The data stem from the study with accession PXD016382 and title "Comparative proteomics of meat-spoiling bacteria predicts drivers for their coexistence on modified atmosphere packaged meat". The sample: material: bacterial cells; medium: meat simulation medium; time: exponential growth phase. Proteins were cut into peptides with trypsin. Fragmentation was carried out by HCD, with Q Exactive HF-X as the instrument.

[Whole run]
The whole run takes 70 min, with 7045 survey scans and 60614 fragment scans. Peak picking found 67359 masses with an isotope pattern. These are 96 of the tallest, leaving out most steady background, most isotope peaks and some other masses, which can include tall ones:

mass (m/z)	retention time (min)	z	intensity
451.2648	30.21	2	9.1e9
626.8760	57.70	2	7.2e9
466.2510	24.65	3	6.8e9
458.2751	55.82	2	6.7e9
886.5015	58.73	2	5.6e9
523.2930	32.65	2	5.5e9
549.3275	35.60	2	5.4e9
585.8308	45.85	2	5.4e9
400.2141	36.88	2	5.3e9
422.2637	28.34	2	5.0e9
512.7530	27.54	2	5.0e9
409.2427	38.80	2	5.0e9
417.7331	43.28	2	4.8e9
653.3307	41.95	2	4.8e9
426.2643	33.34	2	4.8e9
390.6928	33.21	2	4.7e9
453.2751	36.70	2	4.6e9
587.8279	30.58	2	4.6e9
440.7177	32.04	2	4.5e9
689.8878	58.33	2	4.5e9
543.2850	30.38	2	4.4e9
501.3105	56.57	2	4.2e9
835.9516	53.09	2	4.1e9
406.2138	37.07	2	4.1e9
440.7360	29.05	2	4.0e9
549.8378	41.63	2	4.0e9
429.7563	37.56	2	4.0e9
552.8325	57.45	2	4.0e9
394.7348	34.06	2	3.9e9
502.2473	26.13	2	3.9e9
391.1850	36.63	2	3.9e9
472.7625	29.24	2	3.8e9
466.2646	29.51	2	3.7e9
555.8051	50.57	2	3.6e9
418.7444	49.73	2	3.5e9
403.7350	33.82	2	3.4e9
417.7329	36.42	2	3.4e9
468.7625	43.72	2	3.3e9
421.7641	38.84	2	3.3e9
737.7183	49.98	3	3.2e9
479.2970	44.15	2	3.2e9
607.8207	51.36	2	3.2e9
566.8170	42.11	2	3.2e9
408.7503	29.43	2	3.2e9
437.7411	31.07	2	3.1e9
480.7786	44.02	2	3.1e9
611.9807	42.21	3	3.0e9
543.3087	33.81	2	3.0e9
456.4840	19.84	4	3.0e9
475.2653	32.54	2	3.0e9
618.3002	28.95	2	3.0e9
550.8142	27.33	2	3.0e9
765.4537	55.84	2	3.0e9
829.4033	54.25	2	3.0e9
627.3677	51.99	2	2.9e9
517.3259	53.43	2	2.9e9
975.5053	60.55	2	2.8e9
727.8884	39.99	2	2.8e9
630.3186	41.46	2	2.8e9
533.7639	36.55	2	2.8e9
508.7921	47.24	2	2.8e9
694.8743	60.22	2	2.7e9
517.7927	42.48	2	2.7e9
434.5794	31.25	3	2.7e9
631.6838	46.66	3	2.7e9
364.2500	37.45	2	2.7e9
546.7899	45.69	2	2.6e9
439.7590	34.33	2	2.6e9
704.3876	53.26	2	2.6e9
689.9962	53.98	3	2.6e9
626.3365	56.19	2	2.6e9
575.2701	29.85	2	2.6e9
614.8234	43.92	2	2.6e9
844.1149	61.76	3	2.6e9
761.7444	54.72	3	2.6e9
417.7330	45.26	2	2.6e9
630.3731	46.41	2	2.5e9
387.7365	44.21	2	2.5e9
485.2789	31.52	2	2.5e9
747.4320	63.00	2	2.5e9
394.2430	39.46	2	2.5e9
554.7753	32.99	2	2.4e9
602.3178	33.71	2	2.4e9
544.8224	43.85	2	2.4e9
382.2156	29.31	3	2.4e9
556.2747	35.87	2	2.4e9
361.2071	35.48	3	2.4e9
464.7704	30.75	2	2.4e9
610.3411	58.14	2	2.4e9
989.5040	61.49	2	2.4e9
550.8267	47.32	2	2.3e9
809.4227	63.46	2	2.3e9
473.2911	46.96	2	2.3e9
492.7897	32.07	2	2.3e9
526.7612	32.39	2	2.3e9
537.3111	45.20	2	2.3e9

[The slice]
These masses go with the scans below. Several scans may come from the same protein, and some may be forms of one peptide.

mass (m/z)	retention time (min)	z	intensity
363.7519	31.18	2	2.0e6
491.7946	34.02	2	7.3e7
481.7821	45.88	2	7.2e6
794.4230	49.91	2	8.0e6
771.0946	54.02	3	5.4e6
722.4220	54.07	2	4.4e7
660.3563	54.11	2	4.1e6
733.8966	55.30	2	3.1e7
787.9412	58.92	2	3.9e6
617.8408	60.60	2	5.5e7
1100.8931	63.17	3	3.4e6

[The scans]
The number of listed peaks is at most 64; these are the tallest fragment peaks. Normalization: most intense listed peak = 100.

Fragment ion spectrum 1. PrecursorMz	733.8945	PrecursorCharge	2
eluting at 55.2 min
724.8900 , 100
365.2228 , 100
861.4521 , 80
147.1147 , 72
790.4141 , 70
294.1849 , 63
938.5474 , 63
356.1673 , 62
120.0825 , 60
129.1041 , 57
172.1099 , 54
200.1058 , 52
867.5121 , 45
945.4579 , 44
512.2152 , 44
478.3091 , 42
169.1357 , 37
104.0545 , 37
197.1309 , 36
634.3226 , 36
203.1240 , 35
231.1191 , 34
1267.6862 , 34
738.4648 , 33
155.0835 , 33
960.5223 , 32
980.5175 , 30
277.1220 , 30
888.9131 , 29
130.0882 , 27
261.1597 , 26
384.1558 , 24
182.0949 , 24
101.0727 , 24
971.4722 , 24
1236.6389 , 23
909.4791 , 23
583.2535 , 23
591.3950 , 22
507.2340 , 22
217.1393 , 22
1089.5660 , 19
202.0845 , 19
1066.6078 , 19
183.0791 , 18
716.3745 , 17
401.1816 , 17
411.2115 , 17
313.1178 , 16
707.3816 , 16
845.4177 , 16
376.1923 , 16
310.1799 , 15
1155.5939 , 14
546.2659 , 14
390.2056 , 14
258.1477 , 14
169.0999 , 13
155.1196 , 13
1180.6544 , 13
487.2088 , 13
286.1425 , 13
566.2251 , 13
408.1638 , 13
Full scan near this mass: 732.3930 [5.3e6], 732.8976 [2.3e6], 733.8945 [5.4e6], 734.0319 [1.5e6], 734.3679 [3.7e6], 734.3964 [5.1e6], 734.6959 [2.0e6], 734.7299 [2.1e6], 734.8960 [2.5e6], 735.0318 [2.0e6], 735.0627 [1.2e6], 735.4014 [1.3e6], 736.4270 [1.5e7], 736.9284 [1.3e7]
Best match: QASNQAEFLIAFK (99%)
Marked peaks:
101.0727: a1
120.0825: immonium F
129.1041: y1-H2O
130.0882: y1-NH3
147.1147: y1
172.1099: a2
182.0949: b2-H2O
183.0791: b2-NH3
200.1058: b2
202.0845: int SN
277.1220: int EF
294.1849: y2
365.2228: y3
384.1558: b4-NH3
390.2056: int EFL
401.1816: b4
478.3091: y4
512.2152: b5-NH3
583.2535: b6-NH3
591.3950: y5
724.8900: parent-H2O++
738.4648: y6
867.5121: y7
938.5474: y8
971.4722: b9-H2O
1066.6078: y9
1155.5939: b11-H2O
1180.6544: y10
1267.6862: y11
Looks chimeric with: VMFEVAGVSEATAR (2+, m/z 733.88): b2 231.1191, b4 507.2340, y6 634.3226, y8 790.4141, y9 861.4521, y10 960.5223, y11 1089.5660, y12 1236.6389

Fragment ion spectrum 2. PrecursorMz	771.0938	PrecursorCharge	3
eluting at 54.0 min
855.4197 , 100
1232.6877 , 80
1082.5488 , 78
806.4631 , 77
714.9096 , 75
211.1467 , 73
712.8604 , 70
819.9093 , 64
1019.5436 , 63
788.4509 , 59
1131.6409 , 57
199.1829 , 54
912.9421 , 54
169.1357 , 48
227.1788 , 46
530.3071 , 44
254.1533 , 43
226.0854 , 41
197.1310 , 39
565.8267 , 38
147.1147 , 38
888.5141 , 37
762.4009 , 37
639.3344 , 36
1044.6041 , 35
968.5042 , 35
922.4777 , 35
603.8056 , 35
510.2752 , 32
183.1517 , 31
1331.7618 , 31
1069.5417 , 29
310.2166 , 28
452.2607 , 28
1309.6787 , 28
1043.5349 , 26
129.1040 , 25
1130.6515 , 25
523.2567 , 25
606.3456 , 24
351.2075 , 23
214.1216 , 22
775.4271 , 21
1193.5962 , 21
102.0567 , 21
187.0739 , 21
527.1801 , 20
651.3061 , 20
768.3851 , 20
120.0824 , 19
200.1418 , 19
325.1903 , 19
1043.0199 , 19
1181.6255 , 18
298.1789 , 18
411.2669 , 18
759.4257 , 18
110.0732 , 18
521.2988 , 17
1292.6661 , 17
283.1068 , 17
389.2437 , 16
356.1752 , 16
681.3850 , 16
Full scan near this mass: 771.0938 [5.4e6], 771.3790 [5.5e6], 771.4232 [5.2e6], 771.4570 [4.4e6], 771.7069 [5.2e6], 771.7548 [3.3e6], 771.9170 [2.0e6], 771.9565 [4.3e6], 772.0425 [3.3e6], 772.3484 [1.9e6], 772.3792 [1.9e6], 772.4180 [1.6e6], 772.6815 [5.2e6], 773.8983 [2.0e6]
Best match: QAVHAVSLPVGAVNISESYLEK (99%)
Marked peaks:
102.0567: immonium E
110.0732: immonium H
129.1040: y1-H2O
147.1147: y1
254.1533: int PVG
298.1789: int SLP
325.1903: int PVGA
389.2437: y3
452.2607: b9++
521.2988: b11-H2O++
530.3071: b11++
565.8267: b12++
606.3456: b6
768.3851: y6
788.4509: b8-H2O
806.4631: b8
855.4197: y7
968.5042: y8
1082.5488: y9
1130.6515: b12
1181.6255: y10
1309.6787: y12
Looks chimeric with: LPVTSGVIELGETVK (2+, m/z 771.46): b2 211.1467, b3 310.2166, b4 411.2669, y7 775.4271, y8 888.5141, y10 1044.6041, y11 1131.6409, y12 1232.6877, y13 1331.7618

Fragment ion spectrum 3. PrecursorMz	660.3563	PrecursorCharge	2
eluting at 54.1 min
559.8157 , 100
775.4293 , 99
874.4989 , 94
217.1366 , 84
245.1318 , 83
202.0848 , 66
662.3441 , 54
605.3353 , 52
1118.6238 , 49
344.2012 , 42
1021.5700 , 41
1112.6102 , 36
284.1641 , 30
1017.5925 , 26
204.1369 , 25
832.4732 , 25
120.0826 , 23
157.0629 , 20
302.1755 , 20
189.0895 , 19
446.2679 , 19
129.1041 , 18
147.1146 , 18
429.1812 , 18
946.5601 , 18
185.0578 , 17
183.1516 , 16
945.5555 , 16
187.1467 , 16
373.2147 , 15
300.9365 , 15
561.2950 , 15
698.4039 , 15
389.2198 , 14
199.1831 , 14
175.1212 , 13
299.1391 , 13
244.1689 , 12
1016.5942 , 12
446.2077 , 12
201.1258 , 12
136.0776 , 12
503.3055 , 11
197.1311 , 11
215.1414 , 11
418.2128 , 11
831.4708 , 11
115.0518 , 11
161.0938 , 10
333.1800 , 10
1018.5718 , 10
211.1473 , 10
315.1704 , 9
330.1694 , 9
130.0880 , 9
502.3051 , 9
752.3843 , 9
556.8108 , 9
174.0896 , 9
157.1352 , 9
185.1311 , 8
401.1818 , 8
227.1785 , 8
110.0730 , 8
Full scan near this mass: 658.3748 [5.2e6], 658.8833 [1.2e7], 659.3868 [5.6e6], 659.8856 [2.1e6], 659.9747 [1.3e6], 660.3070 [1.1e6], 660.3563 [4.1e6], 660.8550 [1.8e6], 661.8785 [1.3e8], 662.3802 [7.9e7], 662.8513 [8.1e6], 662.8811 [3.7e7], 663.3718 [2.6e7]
Best match: no confident match

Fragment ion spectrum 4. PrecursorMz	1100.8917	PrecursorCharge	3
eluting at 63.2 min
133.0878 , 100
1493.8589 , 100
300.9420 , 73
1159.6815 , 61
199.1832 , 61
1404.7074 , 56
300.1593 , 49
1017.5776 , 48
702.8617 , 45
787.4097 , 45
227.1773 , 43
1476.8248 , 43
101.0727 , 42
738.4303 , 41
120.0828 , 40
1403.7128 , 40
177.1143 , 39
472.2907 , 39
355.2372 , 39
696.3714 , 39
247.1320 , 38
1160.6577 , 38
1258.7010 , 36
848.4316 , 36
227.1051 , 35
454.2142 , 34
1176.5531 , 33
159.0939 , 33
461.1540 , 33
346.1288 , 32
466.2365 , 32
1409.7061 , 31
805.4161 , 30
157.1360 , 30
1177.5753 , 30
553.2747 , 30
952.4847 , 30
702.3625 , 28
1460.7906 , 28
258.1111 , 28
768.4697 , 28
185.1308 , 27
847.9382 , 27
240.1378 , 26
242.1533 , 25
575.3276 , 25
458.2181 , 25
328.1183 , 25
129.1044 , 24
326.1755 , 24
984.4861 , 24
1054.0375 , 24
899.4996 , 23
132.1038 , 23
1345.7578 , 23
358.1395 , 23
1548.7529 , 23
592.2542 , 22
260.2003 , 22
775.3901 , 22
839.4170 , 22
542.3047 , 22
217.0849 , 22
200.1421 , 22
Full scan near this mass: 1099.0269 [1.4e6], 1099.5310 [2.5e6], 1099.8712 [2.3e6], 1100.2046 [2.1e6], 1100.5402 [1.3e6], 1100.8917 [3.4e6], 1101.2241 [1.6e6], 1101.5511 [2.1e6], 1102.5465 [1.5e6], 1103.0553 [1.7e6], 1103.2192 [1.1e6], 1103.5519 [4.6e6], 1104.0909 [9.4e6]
Best match: EGILFEQIAANTGHNVVSPEPAAM[+15.9949]TIDTEDL selected as M+2 (55%)
Marked peaks:
101.0727: immonium Q
120.0828: immonium F
132.1038: y1
247.1320: y2
300.1593: b3
542.3047: b5-H2O
592.2542: y5
847.9382: b16++
1054.0375: b20++
1176.5531: y23-NH3++

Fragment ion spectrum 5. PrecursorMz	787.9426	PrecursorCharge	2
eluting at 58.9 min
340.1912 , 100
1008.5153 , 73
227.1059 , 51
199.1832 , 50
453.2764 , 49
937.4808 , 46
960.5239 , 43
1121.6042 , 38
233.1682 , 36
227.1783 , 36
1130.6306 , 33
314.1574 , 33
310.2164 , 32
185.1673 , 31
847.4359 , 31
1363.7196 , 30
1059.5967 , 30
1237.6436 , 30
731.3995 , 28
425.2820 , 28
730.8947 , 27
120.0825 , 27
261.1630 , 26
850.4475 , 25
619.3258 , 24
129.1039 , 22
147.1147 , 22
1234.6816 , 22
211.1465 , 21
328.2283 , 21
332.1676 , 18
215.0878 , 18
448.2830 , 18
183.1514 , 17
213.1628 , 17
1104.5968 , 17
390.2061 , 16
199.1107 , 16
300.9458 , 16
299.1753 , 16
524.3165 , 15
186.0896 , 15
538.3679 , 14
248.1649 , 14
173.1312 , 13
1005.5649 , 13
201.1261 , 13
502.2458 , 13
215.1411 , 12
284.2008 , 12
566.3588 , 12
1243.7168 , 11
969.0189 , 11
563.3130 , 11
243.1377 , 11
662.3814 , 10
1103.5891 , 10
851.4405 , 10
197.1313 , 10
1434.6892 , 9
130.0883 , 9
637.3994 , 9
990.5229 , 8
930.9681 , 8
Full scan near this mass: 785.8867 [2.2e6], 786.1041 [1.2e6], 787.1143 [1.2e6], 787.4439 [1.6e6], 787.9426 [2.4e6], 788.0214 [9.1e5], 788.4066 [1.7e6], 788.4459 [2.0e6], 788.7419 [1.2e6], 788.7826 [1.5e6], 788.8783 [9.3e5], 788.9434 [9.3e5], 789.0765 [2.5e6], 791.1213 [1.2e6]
Best match: MTVIAVIDLGSNSVR (90%)
Marked peaks:
215.0878: b2-H2O
314.1574: b3-H2O
332.1676: b3
619.3258: y6
847.4359: y8
960.5239: y9
1059.5967: y10
1130.6306: y11
1243.7168: y12

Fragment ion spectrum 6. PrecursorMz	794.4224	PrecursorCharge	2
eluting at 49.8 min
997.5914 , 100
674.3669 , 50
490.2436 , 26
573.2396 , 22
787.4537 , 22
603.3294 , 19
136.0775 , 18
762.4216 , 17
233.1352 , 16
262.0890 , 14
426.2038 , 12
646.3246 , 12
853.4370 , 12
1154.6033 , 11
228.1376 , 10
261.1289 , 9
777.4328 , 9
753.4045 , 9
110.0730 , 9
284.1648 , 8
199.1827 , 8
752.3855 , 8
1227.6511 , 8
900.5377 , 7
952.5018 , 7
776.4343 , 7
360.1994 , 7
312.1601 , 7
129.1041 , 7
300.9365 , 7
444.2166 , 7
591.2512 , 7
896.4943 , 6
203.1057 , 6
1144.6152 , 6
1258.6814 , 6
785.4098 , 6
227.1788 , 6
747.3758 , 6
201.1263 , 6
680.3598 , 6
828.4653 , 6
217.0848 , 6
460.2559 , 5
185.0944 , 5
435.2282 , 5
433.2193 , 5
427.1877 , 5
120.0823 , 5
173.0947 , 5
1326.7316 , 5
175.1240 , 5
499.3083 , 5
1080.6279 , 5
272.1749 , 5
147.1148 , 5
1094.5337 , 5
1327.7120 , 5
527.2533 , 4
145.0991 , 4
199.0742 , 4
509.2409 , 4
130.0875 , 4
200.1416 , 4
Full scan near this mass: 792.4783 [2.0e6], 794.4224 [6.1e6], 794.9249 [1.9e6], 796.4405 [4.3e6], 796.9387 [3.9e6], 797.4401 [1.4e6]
Best match: ESINM[+15.9949]PLIALGGSNR (99%)
Marked peaks:
175.1240: y1
199.0742: b2-H2O
199.1827: int LI-CO
200.1416: int IN-CO
201.1263: int SI
217.0848: b2
227.1788: int LI
228.1376: int IN
262.0890: int NM[+15.9949]
312.1601: b3-H2O
426.2038: b4-H2O
427.1877: b4-NH3
433.2193: y4
444.2166: b4
490.2436: y5
527.2533: b5-CH4SO
573.2396: b5-H2O
591.2512: b5
603.3294: y6
674.3669: y7
762.4216: parent-CH4SO++
785.4098: parent-H2O++
787.4537: y8
900.5377: y9
997.5914: y10
1080.6279: y11-CH4SO
1258.6814: y12

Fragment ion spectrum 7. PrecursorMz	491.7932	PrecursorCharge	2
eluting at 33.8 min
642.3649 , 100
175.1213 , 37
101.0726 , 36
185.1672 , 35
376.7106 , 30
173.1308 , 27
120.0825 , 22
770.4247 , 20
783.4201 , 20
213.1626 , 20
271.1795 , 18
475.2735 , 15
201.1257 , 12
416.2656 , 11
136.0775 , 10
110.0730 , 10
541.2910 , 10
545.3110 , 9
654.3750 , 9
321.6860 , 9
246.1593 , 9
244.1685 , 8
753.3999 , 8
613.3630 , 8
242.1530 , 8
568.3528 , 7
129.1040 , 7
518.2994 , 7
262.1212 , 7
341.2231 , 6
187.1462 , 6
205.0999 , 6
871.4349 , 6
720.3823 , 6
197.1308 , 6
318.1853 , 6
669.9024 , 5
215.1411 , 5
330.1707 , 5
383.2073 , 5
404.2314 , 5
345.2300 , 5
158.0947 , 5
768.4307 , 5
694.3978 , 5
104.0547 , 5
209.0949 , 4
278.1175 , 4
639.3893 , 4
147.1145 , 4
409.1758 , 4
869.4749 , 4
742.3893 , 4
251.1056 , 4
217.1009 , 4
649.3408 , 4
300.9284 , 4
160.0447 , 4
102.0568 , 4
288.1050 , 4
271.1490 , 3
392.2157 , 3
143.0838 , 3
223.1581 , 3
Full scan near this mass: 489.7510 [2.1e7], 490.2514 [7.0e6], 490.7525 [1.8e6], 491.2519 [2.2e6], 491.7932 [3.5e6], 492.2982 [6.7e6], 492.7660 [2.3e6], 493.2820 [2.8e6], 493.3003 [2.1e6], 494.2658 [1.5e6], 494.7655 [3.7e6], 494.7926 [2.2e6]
Best match: VLQPEAVAR (99%)
Marked peaks:
101.0726: immonium Q
102.0568: immonium E
158.0947: y1-NH3
175.1213: y1
185.1672: a2
213.1626: b2
242.1530: int LQ
246.1593: y2
321.6860: y6++
341.2231: b3
345.2300: y3
376.7106: y7-H2O++
416.2656: y4
545.3110: y5
642.3649: y6
753.3999: y7-NH3
770.4247: y7

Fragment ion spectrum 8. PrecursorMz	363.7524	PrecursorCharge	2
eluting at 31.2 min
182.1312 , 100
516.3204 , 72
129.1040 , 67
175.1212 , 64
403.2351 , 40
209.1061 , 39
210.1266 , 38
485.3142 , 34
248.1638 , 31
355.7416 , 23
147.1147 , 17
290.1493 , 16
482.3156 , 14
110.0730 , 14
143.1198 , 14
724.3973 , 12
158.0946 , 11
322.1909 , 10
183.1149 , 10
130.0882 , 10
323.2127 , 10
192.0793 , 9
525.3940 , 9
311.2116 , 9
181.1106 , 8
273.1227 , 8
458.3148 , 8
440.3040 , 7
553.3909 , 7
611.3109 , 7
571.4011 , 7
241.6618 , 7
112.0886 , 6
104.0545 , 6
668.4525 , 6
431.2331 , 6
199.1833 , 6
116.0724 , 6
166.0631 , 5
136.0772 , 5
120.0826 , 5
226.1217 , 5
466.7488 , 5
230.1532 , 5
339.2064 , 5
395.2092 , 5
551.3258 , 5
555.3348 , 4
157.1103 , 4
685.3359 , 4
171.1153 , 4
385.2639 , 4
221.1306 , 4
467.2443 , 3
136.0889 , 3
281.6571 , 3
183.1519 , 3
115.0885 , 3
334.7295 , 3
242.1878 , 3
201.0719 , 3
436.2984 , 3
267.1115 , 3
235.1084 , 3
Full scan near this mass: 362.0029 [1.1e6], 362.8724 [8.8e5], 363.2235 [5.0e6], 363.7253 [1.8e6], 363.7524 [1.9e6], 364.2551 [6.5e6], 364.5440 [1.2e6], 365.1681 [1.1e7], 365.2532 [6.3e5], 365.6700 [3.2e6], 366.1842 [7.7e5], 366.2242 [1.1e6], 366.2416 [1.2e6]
Best match: unknown

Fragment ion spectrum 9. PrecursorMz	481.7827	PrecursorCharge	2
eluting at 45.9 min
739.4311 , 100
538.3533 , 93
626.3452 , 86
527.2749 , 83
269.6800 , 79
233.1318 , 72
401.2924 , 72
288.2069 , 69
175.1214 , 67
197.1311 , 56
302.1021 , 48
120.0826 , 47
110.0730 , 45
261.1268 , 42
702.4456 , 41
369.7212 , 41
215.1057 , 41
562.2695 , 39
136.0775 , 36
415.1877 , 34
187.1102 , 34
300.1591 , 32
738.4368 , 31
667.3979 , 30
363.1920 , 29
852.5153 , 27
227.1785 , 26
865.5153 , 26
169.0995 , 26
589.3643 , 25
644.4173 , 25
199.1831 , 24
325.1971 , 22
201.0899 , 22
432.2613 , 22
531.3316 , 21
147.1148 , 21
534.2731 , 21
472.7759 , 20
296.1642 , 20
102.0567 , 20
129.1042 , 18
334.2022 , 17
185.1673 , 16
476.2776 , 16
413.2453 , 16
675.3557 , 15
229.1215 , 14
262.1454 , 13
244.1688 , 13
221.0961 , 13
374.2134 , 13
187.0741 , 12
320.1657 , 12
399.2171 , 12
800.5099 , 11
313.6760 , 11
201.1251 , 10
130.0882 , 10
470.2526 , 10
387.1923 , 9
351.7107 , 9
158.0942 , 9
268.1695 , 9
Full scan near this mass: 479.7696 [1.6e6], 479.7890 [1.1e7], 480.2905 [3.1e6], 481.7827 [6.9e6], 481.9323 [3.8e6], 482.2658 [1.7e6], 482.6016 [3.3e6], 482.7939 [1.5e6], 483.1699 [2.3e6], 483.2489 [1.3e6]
Best match: [-17.0265]-QIAEHILR (99%)
Marked peaks:
102.0567: immonium E
110.0730: immonium H
158.0942: y1-NH3
175.1214: y1
197.1311: a2
268.1695: a3
269.6800: y4++
288.2069: y2
296.1642: b3
325.1971: y5-H2O++
334.2022: y5++
369.7212: y6++
401.2924: y3
472.7759: parent-H2O++
534.2731: a5
538.3533: y4
562.2695: b5
667.3979: y5
675.3557: b6
738.4368: y6

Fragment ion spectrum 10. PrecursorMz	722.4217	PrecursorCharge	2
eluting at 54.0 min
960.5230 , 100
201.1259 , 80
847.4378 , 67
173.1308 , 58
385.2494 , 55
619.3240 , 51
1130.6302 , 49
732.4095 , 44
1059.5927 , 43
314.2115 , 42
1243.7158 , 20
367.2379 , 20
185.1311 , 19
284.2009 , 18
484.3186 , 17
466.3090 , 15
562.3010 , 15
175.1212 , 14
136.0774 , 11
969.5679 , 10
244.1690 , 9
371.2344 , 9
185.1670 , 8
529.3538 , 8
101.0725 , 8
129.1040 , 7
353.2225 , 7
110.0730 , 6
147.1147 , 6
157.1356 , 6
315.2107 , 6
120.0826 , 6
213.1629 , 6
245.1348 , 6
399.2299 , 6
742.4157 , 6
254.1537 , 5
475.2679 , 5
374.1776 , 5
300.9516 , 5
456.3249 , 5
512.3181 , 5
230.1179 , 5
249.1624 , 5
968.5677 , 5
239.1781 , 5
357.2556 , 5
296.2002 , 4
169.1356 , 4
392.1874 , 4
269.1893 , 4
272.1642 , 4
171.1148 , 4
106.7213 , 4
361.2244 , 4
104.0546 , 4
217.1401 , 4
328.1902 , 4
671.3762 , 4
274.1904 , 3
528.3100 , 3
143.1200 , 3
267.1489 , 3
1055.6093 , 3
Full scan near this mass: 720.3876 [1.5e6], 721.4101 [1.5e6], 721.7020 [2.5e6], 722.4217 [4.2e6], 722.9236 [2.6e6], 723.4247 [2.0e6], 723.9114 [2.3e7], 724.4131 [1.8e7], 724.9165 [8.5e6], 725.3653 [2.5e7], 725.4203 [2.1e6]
Against scan 5, this peptide measures about 131.04 Da lighter. Recurring here: that scan's y6, y8, y9, y10, y11 and y12. Moved by the same mass: that scan's b3 to 201.1259 (b2 here).
Best match: TVIAVIDLGSNSVR (99%)
Marked peaks:
143.1200: int AV-CO
157.1356: int IA-CO
171.1148: int AV
173.1308: a2
175.1212: y1
185.1311: int IA
185.1670: int VI-CO
201.1259: b2
213.1629: int VI
274.1904: y2
284.2009: int VIA
296.2002: b3-H2O
314.2115: b3
328.1902: int VID
357.2556: a4
361.2244: y3
367.2379: b4-H2O
385.2494: b4
399.2299: int AVID
456.3249: a5
466.3090: b5-H2O
475.2679: y4
484.3186: b5
562.3010: y5
619.3240: y6
732.4095: y7
847.4378: y8
960.5230: y9
969.5679: b10
1059.5927: y10
1130.6302: y11
1243.7158: y12

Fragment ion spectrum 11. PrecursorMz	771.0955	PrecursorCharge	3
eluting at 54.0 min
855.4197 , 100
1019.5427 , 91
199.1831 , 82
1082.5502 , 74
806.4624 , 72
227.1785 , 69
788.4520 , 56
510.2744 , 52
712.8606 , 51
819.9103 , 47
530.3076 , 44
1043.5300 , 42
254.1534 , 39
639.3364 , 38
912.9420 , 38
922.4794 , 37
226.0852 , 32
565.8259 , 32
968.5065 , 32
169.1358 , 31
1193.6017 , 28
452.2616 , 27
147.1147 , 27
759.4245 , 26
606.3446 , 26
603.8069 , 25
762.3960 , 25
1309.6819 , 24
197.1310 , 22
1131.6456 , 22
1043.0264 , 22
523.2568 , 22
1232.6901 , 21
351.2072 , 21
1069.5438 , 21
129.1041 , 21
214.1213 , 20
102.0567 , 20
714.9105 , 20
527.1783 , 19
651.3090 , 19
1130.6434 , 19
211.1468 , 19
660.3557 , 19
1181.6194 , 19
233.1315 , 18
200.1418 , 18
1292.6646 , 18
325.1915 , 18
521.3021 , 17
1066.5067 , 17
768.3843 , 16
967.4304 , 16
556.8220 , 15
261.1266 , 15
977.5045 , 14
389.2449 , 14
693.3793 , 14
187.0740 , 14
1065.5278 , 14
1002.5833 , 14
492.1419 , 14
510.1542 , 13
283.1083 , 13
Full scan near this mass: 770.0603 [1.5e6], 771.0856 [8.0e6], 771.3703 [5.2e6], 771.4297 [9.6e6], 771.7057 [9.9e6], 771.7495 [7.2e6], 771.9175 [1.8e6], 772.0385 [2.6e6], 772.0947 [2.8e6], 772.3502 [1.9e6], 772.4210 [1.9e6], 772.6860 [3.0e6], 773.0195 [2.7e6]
The same precursor as scan 2 and at about the same time. The peaks in common include scan 2's y1, y3, y6, y7, y8, y9, y10 and y12.
Best match: QAVHAVSLPVGAVNISESYLEK (99%)
Marked peaks:
102.0567: immonium E
129.1041: y1-H2O
147.1147: y1
254.1534: int PVG
325.1915: int PVGA
389.2449: y3
452.2616: b9++
521.3021: b11-H2O++
530.3076: b11++
556.8220: b12-H2O++
565.8259: b12++
606.3446: b6
639.3364: y5
693.3793: b7
768.3843: y6
788.4520: b8-H2O
806.4624: b8
855.4197: y7
968.5065: y8
1002.5833: b10
1065.5278: y9-NH3
1082.5502: y9
1130.6434: b12
1131.6456: b12 iso1
1181.6194: y10
1292.6646: y12-NH3
1309.6819: y12
Looks chimeric with: ILMYNSVDKEVPYVNAWAAK (3+, m/z 771.07): b2 227.1785, y6 660.3557, y7 759.4245, y9 1019.5427, b10 1193.6017

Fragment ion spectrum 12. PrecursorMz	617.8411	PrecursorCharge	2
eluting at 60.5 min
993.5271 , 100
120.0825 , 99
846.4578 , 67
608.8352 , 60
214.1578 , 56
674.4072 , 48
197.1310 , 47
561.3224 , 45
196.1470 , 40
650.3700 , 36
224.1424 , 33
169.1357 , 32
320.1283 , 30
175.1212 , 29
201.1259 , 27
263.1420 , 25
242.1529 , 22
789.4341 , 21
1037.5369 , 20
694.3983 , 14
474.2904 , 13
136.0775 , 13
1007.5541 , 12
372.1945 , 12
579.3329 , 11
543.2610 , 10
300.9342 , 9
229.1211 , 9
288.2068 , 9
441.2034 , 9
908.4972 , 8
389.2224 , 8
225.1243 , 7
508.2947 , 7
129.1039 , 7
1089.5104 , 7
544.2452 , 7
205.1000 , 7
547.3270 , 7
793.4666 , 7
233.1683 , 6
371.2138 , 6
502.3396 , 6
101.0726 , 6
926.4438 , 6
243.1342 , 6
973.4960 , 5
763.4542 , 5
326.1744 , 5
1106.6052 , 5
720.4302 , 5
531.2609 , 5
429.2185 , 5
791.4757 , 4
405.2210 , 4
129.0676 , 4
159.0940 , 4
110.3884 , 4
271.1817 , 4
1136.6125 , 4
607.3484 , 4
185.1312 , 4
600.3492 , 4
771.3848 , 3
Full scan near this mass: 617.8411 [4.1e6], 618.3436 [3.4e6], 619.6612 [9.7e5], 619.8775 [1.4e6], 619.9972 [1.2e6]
Best match: QLFGDISWLR (99%)
Marked peaks:
101.0726: a1
120.0825: immonium F
159.0940: immonium W
175.1212: y1
201.1259: int IS
214.1578: a2
224.1424: b2-H2O
225.1243: b2-NH3
229.1211: int DI
242.1529: b2
271.1817: y2-NH3
288.2068: y2
320.1283: int FGD
371.2138: b3-H2O
372.1945: b3-NH3
389.2224: b3
429.2185: b4-NH3
474.2904: y3
543.2610: b5-H2O
544.2452: b5-NH3
561.3224: y4
608.8352: parent-H2O++
674.4072: y5
789.4341: y6
846.4578: y7
993.5271: y8
1106.6052: y9
Looks chimeric with: FGLDHEINYIAASFVR (3+, m/z 617.99): b2 205.1000, y4 508.2947, y5 579.3329, y6 650.3700, y7 763.4542, b8 926.4438, b9 1089.5104

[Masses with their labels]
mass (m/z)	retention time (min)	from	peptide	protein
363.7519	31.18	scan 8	unknown	-
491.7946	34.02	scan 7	VLQPEAVAR	Exopolyphosphatase (A0A9Q3XSC2)
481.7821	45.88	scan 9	[-17.0265]-QIAEHILR	Lysophospholipase (A0A9Q3XTM3)
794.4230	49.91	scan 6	ESINM[+15.9949]PLIALGGSNR	Exopolyphosphatase (A0A9Q3XSC2)
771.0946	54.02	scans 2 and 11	QAVHAVSLPVGAVNISESYLEK	Exopolyphosphatase (A0A9Q3XSC2)
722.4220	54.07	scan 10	TVIAVIDLGSNSVR	Exopolyphosphatase (A0A9Q3XSC2)
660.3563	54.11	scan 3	unknown	-
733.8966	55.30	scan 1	QASNQAEFLIAFK	Exopolyphosphatase (A0A9Q3XSC2)
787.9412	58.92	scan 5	MTVIAVIDLGSNSVR	Exopolyphosphatase (A0A9Q3XSC2)
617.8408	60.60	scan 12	QLFGDISWLR	Exopolyphosphatase (A0A9Q3XSC2)
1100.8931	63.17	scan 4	EGILFEQIAANTGHNVVSPEPAAM[+15.9949]TIDTEDL selected as M+2 (uncertain)	Exopolyphosphatase (A0A9Q3XSC2), if the peptide is right

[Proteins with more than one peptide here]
- Scans 1, 2, 5, 6, 7, 10, 11 and 12: 7 peptides of Exopolyphosphatase (C122C_0191, A0A9Q3XSC2). These scans cover residues 1-15, 48-56, 88-100, 151-172 and 189-213 of its 327 residues. Scan 4 may belong here too.